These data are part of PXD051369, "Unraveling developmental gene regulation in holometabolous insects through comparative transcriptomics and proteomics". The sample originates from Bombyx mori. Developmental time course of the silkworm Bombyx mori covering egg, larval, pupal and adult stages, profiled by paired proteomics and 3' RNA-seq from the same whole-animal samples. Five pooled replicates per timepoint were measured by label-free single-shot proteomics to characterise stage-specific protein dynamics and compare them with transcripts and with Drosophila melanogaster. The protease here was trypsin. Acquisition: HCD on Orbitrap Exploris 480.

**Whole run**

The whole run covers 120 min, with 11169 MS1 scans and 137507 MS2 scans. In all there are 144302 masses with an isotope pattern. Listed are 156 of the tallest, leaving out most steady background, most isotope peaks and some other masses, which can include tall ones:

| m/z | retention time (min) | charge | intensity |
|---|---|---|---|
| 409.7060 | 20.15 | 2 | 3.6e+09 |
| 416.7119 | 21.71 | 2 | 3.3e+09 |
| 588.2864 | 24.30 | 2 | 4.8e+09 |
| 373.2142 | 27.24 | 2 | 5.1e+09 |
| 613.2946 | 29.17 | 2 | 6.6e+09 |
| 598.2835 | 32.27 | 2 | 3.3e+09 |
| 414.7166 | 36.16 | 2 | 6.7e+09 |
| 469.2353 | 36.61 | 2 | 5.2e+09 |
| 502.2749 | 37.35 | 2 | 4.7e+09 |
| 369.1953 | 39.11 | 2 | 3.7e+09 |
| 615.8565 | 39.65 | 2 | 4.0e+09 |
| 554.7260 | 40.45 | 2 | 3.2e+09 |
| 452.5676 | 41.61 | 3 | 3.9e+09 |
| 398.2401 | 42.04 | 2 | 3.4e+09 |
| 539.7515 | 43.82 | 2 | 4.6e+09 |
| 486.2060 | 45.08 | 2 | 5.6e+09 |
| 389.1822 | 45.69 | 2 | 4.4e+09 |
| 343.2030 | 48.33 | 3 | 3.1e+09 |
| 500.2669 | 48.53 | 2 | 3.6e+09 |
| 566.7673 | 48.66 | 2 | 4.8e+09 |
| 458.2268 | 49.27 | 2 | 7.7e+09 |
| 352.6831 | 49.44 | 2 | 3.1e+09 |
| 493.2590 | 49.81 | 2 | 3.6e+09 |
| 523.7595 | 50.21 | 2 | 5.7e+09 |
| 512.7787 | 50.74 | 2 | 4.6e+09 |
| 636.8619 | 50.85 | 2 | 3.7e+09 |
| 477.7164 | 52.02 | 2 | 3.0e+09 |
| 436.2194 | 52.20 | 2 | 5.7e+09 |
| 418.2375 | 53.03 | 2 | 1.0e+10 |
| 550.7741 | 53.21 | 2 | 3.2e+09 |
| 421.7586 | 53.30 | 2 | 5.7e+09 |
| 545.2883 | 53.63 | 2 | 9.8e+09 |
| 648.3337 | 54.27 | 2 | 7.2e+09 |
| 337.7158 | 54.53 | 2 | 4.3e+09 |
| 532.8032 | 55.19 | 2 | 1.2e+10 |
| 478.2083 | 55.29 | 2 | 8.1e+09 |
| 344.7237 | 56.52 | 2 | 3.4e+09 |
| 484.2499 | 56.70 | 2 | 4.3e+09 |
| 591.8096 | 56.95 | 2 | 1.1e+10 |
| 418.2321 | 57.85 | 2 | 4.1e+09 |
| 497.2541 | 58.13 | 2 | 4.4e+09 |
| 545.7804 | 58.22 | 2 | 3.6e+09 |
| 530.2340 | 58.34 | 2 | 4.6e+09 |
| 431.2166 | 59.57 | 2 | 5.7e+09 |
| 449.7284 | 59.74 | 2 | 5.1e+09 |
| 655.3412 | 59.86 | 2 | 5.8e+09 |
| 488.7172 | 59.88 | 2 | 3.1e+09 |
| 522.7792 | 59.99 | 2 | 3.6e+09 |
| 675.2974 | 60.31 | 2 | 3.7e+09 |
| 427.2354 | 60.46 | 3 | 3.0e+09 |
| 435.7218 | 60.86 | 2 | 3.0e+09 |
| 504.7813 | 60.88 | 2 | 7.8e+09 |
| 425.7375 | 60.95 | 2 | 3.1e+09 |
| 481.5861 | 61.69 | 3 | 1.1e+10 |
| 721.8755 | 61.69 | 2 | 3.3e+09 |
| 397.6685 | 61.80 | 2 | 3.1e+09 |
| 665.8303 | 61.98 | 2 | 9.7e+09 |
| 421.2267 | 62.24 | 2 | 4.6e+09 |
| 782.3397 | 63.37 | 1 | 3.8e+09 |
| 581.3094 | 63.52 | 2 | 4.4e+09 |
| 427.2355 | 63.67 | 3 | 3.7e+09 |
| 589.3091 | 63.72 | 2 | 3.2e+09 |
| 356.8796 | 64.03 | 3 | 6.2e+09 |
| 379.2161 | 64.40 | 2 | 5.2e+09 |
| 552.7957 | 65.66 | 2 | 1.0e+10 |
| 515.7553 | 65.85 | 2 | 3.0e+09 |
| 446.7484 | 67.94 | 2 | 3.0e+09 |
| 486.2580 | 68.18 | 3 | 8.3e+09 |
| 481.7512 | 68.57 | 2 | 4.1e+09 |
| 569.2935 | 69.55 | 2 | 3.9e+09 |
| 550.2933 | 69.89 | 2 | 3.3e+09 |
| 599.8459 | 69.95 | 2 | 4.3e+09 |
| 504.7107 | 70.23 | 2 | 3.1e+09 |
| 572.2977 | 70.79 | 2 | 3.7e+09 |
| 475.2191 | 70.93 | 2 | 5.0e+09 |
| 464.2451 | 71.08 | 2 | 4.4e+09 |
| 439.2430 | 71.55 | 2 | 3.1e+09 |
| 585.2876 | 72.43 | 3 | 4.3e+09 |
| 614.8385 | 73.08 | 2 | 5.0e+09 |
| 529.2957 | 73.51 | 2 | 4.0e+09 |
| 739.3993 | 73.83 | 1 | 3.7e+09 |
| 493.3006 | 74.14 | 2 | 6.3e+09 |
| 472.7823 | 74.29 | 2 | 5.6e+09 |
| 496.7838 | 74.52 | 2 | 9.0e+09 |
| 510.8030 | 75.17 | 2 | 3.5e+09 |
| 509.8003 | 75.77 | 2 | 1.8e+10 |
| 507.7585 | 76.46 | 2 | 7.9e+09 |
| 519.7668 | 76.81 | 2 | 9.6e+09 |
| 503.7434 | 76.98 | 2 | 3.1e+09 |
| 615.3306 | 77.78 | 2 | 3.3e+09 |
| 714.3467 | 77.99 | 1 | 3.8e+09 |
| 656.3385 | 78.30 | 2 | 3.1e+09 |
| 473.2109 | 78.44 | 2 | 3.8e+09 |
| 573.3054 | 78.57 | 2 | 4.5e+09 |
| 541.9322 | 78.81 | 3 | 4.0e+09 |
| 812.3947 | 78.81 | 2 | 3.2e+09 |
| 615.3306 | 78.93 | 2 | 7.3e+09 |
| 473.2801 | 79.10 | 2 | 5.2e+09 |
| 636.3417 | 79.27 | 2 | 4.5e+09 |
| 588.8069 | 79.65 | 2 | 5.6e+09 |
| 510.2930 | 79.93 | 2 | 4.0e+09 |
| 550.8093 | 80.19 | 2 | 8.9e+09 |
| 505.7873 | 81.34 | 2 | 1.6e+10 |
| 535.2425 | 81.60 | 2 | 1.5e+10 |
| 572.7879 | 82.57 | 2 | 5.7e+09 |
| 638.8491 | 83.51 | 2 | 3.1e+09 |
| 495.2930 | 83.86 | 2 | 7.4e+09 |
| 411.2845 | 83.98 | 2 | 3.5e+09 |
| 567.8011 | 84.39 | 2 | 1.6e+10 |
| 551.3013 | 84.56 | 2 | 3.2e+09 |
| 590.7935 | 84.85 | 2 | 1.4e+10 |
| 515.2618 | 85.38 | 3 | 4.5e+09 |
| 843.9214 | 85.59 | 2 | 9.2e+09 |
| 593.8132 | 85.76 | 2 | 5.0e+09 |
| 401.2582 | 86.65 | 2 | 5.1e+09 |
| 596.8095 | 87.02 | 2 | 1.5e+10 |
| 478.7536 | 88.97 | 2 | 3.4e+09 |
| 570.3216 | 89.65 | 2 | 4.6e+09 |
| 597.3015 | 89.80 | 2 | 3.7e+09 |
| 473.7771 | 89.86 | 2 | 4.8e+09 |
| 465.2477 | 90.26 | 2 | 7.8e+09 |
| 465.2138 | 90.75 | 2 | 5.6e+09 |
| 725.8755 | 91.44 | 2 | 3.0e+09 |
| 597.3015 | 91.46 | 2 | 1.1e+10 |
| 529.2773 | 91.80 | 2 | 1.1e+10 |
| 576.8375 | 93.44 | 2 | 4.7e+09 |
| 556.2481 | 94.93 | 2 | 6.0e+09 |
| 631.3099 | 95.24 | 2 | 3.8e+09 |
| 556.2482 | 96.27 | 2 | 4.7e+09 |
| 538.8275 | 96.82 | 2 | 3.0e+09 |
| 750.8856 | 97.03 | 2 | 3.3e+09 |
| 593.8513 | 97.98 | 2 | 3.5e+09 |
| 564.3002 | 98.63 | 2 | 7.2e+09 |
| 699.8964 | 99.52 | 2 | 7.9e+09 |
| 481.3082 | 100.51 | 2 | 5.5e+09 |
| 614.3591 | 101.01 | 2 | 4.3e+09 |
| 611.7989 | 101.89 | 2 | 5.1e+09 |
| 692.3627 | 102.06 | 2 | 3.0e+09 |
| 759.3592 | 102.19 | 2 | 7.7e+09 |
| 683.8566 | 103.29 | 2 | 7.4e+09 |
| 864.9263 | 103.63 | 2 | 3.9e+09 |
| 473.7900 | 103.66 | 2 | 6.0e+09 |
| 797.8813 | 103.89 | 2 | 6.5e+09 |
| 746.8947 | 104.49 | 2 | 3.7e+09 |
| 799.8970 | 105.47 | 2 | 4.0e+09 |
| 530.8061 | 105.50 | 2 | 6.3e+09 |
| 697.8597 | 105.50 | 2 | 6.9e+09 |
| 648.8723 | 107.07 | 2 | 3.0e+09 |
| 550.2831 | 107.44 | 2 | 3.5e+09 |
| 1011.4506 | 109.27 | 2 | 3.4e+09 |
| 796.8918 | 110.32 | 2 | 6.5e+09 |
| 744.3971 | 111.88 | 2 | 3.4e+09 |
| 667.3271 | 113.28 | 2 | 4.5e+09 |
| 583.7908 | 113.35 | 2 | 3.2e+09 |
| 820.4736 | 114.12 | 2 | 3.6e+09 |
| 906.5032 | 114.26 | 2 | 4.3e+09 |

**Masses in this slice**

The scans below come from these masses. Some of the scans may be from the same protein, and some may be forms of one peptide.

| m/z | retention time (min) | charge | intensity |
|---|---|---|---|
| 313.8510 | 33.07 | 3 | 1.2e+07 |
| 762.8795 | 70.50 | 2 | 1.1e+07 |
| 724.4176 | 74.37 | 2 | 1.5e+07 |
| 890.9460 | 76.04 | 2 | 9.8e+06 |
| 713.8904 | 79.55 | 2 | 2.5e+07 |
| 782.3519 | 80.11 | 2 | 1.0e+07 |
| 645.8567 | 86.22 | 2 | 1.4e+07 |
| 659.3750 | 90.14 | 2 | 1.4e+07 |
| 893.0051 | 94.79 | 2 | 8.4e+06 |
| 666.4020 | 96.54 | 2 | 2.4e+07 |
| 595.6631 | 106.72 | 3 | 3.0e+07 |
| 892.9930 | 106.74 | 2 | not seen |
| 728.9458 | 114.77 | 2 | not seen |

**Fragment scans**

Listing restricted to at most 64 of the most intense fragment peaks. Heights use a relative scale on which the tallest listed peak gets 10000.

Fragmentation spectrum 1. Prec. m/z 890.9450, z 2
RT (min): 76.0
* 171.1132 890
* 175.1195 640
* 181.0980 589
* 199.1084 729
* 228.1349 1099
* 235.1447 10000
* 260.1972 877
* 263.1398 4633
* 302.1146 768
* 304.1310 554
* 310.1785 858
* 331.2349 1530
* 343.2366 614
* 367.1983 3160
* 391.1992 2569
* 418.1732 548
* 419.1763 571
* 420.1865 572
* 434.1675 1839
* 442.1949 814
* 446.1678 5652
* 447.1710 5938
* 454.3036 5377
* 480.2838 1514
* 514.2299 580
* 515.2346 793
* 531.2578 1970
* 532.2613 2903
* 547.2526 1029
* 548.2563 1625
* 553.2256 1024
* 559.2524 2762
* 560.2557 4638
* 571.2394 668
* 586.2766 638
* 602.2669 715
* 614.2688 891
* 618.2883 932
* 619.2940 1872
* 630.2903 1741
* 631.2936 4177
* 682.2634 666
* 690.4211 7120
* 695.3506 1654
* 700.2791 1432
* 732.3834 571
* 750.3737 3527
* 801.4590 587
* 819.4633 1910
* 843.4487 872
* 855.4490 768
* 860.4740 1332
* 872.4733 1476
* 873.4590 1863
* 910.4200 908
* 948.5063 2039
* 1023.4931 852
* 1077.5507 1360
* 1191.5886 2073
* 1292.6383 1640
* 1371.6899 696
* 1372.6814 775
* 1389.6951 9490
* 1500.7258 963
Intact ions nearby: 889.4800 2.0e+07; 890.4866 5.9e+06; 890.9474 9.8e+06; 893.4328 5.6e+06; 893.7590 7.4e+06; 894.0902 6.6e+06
Candidate: YVQPTNEEEPLLGYK selected as M+1 - very high, 99%
Source protein: Contactin (A0A8R2ATQ5)
What each peak is: 235.1447 a2 | 1389.6951 y12 | 690.4211 y6 | 263.1398 b2 | 750.3737 y13-H2O++ | 367.1983 y3 | 391.1992 b3 | 1191.5886 y10 | 948.5063 y8 | 819.4633 y7 | 695.3506 y12++ | 1292.6383 y11 | 480.2838 y4 | 700.2791 int(PTNEEE) | 1077.5507 y9 | 228.1349 int(VQ) | 1500.7258 y13-NH3 | 171.1132 int(LG) | 310.1785 y2 | 442.1949 int(PTNE) | 1372.6814 y12-H2O M+1 | 199.1084 int(PT) | 1371.6899 y12-H2O | 571.2394 int(PTNEE) | 181.0980 int(PT-H2O) | 801.4590 y7-H2O

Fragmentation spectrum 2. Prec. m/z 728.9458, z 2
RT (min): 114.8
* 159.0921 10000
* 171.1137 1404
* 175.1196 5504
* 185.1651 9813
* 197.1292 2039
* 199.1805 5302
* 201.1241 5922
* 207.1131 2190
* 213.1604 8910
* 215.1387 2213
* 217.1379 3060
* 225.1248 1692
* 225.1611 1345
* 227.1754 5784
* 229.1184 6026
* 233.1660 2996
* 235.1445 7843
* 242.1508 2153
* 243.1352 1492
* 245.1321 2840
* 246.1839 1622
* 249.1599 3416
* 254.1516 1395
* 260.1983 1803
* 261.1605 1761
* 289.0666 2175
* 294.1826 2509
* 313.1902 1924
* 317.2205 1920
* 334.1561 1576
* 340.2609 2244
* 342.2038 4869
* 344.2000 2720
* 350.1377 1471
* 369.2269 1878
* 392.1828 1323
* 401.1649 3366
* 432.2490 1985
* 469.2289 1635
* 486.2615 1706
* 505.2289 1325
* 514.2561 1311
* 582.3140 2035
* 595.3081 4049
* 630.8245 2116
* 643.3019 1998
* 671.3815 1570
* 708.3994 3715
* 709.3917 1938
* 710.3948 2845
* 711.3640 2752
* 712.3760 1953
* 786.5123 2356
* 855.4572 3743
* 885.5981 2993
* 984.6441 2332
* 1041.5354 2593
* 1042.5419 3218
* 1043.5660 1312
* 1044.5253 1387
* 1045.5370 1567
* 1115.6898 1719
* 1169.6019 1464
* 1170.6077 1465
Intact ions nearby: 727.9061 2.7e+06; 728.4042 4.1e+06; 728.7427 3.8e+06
Candidate: DLLMVVTLAQLIK - high, 90%
Source protein: Eukaryotic translation initiation factor 3 subunit F (eIF3-S5, A3QVV1)
What each peak is: 229.1184 b2 | 201.1241 a2 | 342.2038 b3 | 786.5123 y7 | 984.6441 y9 | 260.1983 y2 | 1115.6898 y10 | 671.3815 b6

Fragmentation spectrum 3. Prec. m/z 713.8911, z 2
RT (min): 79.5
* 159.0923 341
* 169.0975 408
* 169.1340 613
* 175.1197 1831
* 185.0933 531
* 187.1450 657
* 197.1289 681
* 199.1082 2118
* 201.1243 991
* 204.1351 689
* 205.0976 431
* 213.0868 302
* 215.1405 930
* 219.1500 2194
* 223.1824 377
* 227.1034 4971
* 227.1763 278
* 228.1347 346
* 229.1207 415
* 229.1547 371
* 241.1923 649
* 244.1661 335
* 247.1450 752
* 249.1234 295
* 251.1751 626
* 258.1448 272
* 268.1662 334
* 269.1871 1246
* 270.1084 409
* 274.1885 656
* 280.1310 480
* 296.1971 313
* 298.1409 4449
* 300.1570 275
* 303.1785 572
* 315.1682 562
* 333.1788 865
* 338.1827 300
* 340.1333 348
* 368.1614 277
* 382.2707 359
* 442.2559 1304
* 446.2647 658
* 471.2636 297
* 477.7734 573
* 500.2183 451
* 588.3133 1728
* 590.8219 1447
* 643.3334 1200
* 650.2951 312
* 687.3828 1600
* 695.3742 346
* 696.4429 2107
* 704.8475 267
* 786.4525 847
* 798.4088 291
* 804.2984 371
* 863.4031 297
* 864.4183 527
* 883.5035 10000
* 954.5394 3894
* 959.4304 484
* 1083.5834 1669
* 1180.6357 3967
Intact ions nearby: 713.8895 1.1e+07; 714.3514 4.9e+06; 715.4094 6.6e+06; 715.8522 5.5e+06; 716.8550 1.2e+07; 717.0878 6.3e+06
Candidate: VFPEAPVVGQEVR - very high, 99%
Source protein: Contactin (A0A8R2ATQ5)
What each peak is: 883.5035 y8 | 227.1034 int(PE) | 298.1409 int(PEA) | 1180.6357 y11 | 954.5394 y9 | 219.1500 a2 | 199.1082 int(PE-CO) | 175.1197 y1 | 588.3133 y5 | 1083.5834 y10 | 687.3828 y6 | 590.8219 y11++ | 442.2559 y8++ | 201.1243 int(EV-CO) | 786.4525 y7 | 247.1450 b2 | 197.1289 int(PV) | 274.1885 y2 | 169.1340 int(PV-CO) | 477.7734 y9++ | 280.1310 int(PEA-H2O) | 229.1207 int(EV) | 169.0975 int(AP) | 268.1662 int(APV) | 296.1971 int(PVV)

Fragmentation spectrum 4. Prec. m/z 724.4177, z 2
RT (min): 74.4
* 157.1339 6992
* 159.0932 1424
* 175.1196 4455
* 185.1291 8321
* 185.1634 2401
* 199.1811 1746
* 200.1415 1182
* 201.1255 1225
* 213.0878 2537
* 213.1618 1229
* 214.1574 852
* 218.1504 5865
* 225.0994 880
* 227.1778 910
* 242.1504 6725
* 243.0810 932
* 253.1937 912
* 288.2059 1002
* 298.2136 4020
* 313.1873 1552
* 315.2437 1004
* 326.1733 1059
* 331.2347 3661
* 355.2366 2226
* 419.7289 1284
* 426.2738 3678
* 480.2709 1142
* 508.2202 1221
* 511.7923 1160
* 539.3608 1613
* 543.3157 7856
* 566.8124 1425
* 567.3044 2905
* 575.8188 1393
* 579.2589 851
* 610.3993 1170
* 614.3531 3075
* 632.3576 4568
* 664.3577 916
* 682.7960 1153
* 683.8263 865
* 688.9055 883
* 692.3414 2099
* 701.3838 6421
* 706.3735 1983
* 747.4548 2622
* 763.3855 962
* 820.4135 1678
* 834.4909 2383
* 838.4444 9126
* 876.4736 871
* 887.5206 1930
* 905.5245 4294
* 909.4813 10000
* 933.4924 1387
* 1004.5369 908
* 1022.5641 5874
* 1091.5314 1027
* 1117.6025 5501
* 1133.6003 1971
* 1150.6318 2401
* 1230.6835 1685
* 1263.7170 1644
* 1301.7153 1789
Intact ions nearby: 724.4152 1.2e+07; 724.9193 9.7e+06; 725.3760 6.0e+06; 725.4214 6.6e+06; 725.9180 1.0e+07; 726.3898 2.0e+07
Candidate: ALLQLAHSAPDLAK - very high, 99%
Source protein: Eukaryotic translation initiation factor 3 subunit F (eIF3-S5, A3QVV1)
What each peak is: 909.4813 y9 | 838.4444 y8 | 185.1291 b2 | 543.3157 y5 | 157.1339 a2 | 242.1504 int(LQ) | 701.3838 y7 | 1022.5641 y10 | 218.1504 y2 | 1117.6025 b11 | 632.3576 y12++ | 905.5245 b9 | 298.2136 b3 | 426.2738 b4 | 331.2347 y3 | 614.3531 y6 | 567.3044 y11-NH3++ | 747.4548 b7 | 213.0878 int(PD) | 1150.6318 y11 | 834.4909 b8 | 355.2366 int(LLQ) | 1133.6003 y11-NH3 | 887.5206 b9-H2O | 1301.7153 b13 | 199.1811 int(LL-CO) | 1230.6835 b12 | 1263.7170 y12 | 539.3608 b5 | 313.1873 int(QLA) | 566.8124 y11-H2O++ | 575.8188 y11++ | 419.7289 y8++ | 201.1255 y2-NH3 | 200.1415 y2-H2O | 610.3993 b6 | 511.7923 y10++ | 326.1733 int(PDL) | 227.1778 int(LL) | 688.9055 y13++ | 225.0994 int(HS) | 214.1574 int(LQ-CO)

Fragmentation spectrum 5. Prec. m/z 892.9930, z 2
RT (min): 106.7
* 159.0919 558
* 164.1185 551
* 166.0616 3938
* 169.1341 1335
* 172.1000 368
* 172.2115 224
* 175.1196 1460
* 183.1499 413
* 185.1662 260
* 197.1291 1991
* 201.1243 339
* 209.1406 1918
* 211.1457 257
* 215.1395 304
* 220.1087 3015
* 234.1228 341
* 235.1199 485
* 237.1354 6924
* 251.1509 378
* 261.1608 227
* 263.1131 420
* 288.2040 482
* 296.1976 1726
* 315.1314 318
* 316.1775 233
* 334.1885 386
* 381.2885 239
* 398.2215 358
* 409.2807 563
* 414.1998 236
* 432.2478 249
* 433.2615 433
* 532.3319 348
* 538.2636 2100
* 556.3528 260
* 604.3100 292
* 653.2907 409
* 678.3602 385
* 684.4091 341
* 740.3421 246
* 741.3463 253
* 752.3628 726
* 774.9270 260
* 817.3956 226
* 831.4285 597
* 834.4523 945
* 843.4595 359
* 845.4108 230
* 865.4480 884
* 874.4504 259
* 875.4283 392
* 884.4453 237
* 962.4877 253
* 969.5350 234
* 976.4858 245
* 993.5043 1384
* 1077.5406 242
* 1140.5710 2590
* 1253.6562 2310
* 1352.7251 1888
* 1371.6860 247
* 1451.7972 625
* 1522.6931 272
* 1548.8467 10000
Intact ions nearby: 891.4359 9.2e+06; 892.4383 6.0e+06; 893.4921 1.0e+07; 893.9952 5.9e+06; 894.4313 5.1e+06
Candidate: VHPVVLFQIVDAYER - very high, 99%
Source protein: Eukaryotic translation initiation factor 3 subunit F (eIF3-S5, A3QVV1)
What each peak is: 1548.8467 y13 | 237.1354 b2 | 1140.5710 y9 | 1253.6562 y10 | 538.2636 y4 | 197.1291 int(PV) | 209.1406 a2 | 1352.7251 y11 | 296.1976 int(PVV) | 175.1196 y1 | 993.5043 y8 | 169.1341 int(PV-CO) | 834.4523 y14-H2O++ | 865.4480 y7 | 752.3628 y6 | 1451.7972 y12 | 409.2807 int(PVVL) | 235.1199 int(HP) | 433.2615 b4 | 653.2907 y5 | 334.1885 b3 | 843.4595 y14++ | 684.4091 int(PVVLFQ) | 556.3528 int(PVVLF) | 774.9270 y13++ | 976.4858 y8-NH3 | 316.1775 b3-H2O | 261.1608 int(LF)

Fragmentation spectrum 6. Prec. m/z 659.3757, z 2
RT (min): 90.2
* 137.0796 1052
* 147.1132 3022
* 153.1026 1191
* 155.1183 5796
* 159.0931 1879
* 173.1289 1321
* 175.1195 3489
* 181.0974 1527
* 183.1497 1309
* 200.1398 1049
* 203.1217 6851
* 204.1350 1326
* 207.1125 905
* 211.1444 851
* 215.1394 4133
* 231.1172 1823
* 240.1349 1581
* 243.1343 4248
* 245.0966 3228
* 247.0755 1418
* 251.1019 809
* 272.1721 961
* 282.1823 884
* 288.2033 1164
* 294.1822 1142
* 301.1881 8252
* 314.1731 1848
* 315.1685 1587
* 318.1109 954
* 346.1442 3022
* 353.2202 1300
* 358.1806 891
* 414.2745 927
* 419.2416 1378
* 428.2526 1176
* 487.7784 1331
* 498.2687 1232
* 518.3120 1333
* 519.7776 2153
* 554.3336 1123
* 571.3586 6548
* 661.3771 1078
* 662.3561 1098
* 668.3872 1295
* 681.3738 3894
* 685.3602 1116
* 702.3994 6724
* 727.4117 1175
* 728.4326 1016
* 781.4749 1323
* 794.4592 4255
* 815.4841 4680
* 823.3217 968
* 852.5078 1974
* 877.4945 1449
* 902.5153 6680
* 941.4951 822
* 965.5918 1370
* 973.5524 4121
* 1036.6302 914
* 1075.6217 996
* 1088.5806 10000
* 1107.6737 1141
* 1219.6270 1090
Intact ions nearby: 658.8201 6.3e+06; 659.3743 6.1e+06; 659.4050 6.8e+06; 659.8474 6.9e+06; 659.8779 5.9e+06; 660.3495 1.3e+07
Candidate: LEAYISNIIPGK - very high, 99%
Source protein: Contactin (A0A8R2ATQ5)
What each peak is: 301.1881 y3 | 243.1343 b2 | 215.1394 a2 | 147.1132 y1 | 314.1731 b3 | 204.1350 y2 | 728.4326 y7 | 1075.6217 y10 | 414.2745 y4
Probable second peptide in the scan: VMDASIMPSVIR, charge 2, m/z 659.85; its peaks: 175.1195 y1 | 231.1172 b2 | 288.2033 y2 | 346.1442 b3 | 571.3586 y5 | 702.3994 y6 | 815.4841 y7 | 902.5153 y8 | 973.5524 y9 | 1088.5806 y10 | 1219.6270 y11

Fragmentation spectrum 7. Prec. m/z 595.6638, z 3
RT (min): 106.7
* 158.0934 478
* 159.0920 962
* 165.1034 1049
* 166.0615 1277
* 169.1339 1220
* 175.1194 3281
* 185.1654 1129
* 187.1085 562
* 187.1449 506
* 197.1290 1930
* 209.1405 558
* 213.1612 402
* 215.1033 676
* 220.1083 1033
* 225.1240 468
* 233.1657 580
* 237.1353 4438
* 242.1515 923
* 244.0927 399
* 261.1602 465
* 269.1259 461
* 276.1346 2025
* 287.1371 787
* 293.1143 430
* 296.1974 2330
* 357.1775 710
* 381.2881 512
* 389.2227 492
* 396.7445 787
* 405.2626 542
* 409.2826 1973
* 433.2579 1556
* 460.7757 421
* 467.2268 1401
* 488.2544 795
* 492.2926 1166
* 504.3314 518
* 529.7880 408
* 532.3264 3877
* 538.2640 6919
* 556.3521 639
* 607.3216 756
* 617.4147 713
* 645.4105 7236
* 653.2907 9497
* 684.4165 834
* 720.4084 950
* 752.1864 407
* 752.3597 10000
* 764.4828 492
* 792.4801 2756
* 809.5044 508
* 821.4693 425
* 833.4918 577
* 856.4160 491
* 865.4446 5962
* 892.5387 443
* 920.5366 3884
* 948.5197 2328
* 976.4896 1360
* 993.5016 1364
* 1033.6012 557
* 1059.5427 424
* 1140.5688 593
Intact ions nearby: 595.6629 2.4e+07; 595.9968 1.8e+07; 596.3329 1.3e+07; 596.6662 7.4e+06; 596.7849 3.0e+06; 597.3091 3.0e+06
The same neutral mass as scan 5, in a different charge state and at about the same time. Shared peaks include that scan's b4, y1, y4, y5, y6, y7, y8 and y9.
Candidate: VHPVVLFQIVDAYER - very high, 99%
Source protein: Eukaryotic translation initiation factor 3 subunit F (eIF3-S5, A3QVV1)
What each peak is: 752.3597 y6 | 653.2907 y5 | 645.4105 b6 | 538.2640 y4 | 865.4446 y7 | 237.1353 b2 | 920.5366 b8 | 532.3264 b5 | 175.1194 y1 | 792.4801 b7 | 296.1974 int(PVV) | 276.1346 int(FQ) | 409.2826 int(PVVL) | 197.1290 int(PV) | 433.2579 b4 | 467.2268 y3 | 993.5016 y8 | 169.1339 int(PV-CO) | 185.1654 int(VL-CO) | 488.2544 y8-H2O++ | 287.1371 y2-NH3 | 396.7445 b7++ | 617.4147 a6 | 215.1033 int(VD) | 556.3521 int(PVVLF) | 1140.5688 y9 | 233.1657 int(LF-CO) | 187.1085 int(VD-CO) | 209.1405 a2 | 405.2626 a4 | 504.3314 a5 | 389.2227 int(LFQ) | 764.4828 a7 | 158.0934 y1-NH3 | 261.1602 int(LF) | 892.5387 a8 | 293.1143 int(YE) | 460.7757 b8++ | 213.1612 int(VL)
Probable second peptide in the scan: LQDLLDGFIR, charge 2, m/z 595.33; its peaks: 242.1515 b2 | 357.1775 b3 | 492.2926 y4 | 607.3216 y5 | 720.4084 y6 | 833.4918 y7 | 948.5197 y8

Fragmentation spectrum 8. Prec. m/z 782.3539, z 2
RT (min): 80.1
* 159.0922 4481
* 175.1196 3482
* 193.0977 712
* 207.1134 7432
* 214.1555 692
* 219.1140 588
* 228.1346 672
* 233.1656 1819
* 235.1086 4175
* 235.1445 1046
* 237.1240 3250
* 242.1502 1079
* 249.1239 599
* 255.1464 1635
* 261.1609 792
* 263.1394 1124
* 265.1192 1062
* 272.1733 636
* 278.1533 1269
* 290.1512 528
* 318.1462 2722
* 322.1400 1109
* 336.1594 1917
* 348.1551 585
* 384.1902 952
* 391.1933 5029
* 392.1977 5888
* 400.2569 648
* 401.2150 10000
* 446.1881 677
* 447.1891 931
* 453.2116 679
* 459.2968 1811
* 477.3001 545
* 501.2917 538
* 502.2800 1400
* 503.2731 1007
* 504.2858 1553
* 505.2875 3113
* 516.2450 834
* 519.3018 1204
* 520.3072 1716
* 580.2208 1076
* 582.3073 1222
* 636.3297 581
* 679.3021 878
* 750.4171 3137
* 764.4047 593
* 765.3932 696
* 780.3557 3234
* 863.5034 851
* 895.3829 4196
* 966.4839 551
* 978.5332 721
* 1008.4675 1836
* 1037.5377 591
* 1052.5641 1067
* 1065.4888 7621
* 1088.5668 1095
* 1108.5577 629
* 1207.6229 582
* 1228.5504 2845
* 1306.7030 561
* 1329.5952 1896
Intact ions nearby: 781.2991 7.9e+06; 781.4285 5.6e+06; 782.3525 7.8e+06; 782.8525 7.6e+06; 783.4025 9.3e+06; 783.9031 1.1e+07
Candidate: SFTYGLDTYDPER - very high, 99%
Source protein: Contactin (A0A8R2ATQ5)
What each peak is: 401.2150 y3 | 1065.4888 y9 | 207.1134 a2 | 895.3829 y7 | 235.1086 b2 | 175.1196 y1 | 237.1240 int(TY-CO) | 780.3557 y6 | 1228.5504 y10 | 318.1462 b3-H2O | 336.1594 b3 | 1329.5952 y11 | 1008.4675 y8 | 322.1400 int(TYG) | 265.1192 int(TY) | 384.1902 y3-NH3 | 679.3021 y5 | 516.2450 y4 | 249.1239 int(FT)

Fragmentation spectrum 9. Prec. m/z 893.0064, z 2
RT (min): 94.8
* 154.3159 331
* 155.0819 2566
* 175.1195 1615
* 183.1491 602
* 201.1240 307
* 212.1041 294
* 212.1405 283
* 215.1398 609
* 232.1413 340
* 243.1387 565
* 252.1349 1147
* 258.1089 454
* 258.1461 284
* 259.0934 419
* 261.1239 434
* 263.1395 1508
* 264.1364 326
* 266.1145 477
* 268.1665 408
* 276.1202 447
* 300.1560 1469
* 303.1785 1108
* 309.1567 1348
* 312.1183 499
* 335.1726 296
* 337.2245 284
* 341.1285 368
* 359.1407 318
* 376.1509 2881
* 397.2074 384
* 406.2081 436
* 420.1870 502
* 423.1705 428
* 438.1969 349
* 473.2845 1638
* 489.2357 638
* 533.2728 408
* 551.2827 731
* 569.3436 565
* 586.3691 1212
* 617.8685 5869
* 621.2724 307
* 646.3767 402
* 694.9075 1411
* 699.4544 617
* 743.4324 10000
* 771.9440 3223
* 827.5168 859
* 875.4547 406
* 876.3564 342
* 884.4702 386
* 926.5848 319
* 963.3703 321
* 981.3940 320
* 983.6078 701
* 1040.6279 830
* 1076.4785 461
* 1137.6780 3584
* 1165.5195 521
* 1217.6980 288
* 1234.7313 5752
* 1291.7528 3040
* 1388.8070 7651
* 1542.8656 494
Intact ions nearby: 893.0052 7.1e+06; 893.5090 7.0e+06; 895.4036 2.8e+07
Candidate: IEGPPGPPGGVQILGIQR - very high, 99%
Source protein: Contactin (A0A8R2ATQ5)
What each peak is: 743.4324 y15++ | 1388.8070 y14 | 617.8685 y12++ | 1234.7313 y12 | 1137.6780 y11 | 771.9440 y16++ | 1291.7528 y13 | 155.0819 int(GP) | 473.2845 y4 | 175.1195 y1 | 300.1560 b3 | 694.9075 y14++ | 309.1567 int(GPPG) | 586.3691 y5 | 252.1349 int(GPP) | 303.1785 y2 | 827.5168 y7 | 1040.6279 y10 | 551.2827 b6 | 983.6078 y9 | 699.4544 y6 | 215.1398 a2 | 569.3436 y11++ | 406.2081 int(PGPPG) | 533.2728 b6-H2O | 646.3767 y13++ | 397.2074 b4 | 926.5848 y8 | 212.1041 int(PGG) | 1217.6980 y12-NH3

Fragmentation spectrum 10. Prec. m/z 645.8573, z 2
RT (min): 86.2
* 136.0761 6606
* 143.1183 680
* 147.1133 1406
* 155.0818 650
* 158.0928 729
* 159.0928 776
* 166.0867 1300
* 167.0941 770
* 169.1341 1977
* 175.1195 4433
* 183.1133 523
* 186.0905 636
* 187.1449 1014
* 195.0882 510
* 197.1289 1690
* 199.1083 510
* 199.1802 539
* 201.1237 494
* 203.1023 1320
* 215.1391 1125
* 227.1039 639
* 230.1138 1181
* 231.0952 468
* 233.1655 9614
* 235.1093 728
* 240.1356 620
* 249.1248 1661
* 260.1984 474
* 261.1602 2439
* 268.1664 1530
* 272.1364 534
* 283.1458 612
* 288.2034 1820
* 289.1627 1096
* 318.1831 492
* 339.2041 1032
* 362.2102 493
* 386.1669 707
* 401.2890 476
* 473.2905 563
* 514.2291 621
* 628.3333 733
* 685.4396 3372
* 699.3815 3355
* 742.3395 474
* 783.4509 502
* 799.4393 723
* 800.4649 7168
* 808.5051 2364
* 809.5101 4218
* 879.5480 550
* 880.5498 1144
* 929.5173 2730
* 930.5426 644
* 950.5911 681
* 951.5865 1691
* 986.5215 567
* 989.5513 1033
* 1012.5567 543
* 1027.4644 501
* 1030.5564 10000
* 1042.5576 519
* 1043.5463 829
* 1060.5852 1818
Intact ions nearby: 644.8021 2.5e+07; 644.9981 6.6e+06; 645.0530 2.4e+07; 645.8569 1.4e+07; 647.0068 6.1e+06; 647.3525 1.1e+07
Candidate: FITEN(deam)GNLIIR - very high, 98%
Source protein: Contactin (A0A8R2ATQ5)
What each peak is: 1030.5564 y9 | 233.1655 a2 | 800.4649 y7 | 175.1195 y1 | 685.4396 y6 | 929.5173 y8 | 261.1602 b2 | 288.2034 y2 | 197.1289 int(IT-H2O) | 215.1391 int(IT) | 187.1449 int(IT-CO) | 158.0928 y1-NH3 | 1012.5567 y9-H2O | 362.2102 b3 | 401.2890 y3

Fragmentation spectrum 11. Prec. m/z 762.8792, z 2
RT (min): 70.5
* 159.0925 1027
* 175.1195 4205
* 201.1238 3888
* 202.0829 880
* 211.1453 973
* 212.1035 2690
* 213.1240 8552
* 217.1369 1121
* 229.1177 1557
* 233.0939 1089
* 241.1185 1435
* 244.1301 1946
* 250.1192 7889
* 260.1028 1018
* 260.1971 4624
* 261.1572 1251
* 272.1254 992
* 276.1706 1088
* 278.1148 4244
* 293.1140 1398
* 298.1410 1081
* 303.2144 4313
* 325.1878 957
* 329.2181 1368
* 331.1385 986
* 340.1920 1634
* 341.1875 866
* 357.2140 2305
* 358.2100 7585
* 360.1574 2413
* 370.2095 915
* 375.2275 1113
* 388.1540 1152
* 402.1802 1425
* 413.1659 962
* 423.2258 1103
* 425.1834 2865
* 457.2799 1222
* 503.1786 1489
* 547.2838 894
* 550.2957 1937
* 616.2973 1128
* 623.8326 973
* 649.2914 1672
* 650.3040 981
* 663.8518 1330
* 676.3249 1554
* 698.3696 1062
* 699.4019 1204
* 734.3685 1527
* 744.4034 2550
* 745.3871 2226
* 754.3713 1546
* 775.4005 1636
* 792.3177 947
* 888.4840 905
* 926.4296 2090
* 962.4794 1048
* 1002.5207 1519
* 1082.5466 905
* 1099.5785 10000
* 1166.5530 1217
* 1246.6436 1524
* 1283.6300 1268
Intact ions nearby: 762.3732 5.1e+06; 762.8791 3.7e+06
Candidate: NYFPNLVEEDKR selected as M+1 - very high, 99%
Source protein: Contactin (A0A8R2ATQ5)
What each peak is: 1099.5785 y9 | 250.1192 a2 | 303.2144 y2 | 278.1148 b2 | 175.1195 y1 | 425.1834 b3 | 550.2957 y9++ | 775.4005 y6 | 676.3249 y5 | 1246.6436 y10 | 1002.5207 y8 | 260.1028 b2-H2O | 623.8326 y10++ | 325.1878 int(PNL) | 1082.5466 y9-NH3 | 888.4840 y7 | 547.2838 y4

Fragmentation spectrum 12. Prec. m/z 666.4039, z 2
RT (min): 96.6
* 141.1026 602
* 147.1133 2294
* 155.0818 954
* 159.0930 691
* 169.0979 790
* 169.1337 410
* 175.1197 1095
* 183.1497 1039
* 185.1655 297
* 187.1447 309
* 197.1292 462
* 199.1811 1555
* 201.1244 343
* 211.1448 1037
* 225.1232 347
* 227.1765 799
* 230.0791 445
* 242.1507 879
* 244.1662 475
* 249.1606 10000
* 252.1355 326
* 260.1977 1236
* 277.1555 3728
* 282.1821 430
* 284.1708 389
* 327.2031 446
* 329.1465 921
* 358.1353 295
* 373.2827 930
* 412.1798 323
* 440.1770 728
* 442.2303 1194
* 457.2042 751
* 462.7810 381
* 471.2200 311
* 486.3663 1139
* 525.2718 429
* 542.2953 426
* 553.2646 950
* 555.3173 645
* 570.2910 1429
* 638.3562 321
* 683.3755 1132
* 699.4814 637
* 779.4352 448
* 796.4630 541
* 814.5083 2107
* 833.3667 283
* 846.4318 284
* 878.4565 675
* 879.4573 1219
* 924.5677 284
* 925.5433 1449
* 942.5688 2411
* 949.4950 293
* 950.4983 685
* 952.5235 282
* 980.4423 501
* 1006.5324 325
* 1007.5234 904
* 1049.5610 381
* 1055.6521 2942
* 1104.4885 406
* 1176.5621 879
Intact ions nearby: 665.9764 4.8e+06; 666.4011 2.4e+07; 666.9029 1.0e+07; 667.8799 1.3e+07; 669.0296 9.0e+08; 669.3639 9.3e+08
Candidate: YIIQDNVLIIK - very high, 99%
Source protein: Contactin (A0A8R2ATQ5)
What each peak is: 249.1606 a2 | 277.1555 b2 | 1055.6521 y9 | 942.5688 y8 | 147.1133 y1 | 814.5083 y7 | 199.1811 int(II-CO) | 925.5433 y8-NH3 | 260.1977 y2 | 442.2303 int(DNVL) | 486.3663 y4 | 373.2827 y3 | 329.1465 int(DNV) | 242.1507 int(IQ) | 227.1765 int(II) | 457.2042 int(QDNV) | 699.4814 y6 | 327.2031 int(NVL) | 230.0791 int(DN) | 462.7810 y8-H2O++ | 471.2200 int(IQDN) | 358.1353 int(QDN) | 846.4318 b7

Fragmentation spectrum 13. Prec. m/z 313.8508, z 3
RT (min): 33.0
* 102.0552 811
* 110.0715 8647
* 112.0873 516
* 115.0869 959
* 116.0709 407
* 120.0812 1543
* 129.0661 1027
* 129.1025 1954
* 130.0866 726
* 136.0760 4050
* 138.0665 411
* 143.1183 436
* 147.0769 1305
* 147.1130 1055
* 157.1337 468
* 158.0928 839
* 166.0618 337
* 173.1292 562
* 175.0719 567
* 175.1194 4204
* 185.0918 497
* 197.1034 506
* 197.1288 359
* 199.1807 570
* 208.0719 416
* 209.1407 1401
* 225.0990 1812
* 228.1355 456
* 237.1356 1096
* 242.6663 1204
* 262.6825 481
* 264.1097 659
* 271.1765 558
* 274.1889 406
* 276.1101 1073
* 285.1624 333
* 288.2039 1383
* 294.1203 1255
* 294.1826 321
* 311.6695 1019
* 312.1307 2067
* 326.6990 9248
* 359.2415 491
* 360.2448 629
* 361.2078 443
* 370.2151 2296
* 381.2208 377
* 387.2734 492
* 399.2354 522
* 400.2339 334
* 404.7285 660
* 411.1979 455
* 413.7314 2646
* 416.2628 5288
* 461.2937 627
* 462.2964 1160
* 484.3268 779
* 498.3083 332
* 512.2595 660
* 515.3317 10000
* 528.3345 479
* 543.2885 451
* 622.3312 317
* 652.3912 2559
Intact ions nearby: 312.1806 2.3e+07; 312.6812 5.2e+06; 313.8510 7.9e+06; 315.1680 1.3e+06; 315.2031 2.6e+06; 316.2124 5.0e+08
Candidate: ISSHVQLR - very high, 99%
Source protein: Contactin (A0A8R2ATQ5)
What each peak is: 515.3317 y4 | 326.6990 y5++ | 110.0715 imm. H | 416.2628 y3 | 175.1194 y1 | 413.7314 y7++ | 652.3912 y5 | 370.2151 y6++ | 312.1307 int(SSH) | 225.0990 int(SH) | 209.1407 int(HV-CO) | 288.2039 y2 | 147.0769 int(SS-CO) | 294.1203 int(SSH-H2O) | 237.1356 int(HV) | 158.0928 y1-NH3 | 404.7285 y7-H2O++ | 175.0719 int(SS) | 173.1292 a2 | 271.1765 y2-NH3 | 399.2354 y3-NH3 | 112.0873 imm. R-NH3 | 197.1034 int(SH-CO) | 228.1355 int(VQ) | 411.1979 int(SSHV) | 361.2078 y6-H2O++ | 498.3083 y4-NH3

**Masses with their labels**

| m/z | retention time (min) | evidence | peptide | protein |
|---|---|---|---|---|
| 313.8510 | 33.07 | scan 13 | ISSHVQLR | Contactin (A0A8R2ATQ5) |
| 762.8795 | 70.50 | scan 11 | NYFPNLVEEDKR selected as M+1 | Contactin (A0A8R2ATQ5) |
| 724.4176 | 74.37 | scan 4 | ALLQLAHSAPDLAK | eIF3-S5 |
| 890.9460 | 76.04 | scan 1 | YVQPTNEEEPLLGYK selected as M+1 | Contactin (A0A8R2ATQ5) |
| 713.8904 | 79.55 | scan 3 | VFPEAPVVGQEVR | Contactin (A0A8R2ATQ5) |
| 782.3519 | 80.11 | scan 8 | SFTYGLDTYDPER | Contactin (A0A8R2ATQ5) |
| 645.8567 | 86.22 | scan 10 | FITEN(deam)GNLIIR | Contactin (A0A8R2ATQ5) |
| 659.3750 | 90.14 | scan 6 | LEAYISNIIPGK | Contactin (A0A8R2ATQ5) |
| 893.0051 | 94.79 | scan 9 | IEGPPGPPGGVQILGIQR | Contactin (A0A8R2ATQ5) |
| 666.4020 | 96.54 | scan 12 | YIIQDNVLIIK | Contactin (A0A8R2ATQ5) |
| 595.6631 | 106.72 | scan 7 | VHPVVLFQIVDAYER | eIF3-S5 |
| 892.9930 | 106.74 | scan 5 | VHPVVLFQIVDAYER | eIF3-S5 |
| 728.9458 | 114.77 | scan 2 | DLLMVVTLAQLIK | eIF3-S5 |

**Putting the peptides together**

- Scans 1, 3, 6, 8, 9, 10, 11, 12 and 13: 9 peptides of Contactin (A0A8R2ATQ5). These scans cover residues 250-262, 407-418, 480-492, 616-626, 710-720, 839-864, 1189-1203 and 1227-1238 of its 1309 residues.
- Scans 2, 4, 5 and 7: 3 peptides of Eukaryotic translation initiation factor 3 subunit F (eIF3-S5, A3QVV1). These scans cover residues 9-23, 224-237 and 250-262 of its 289 residues.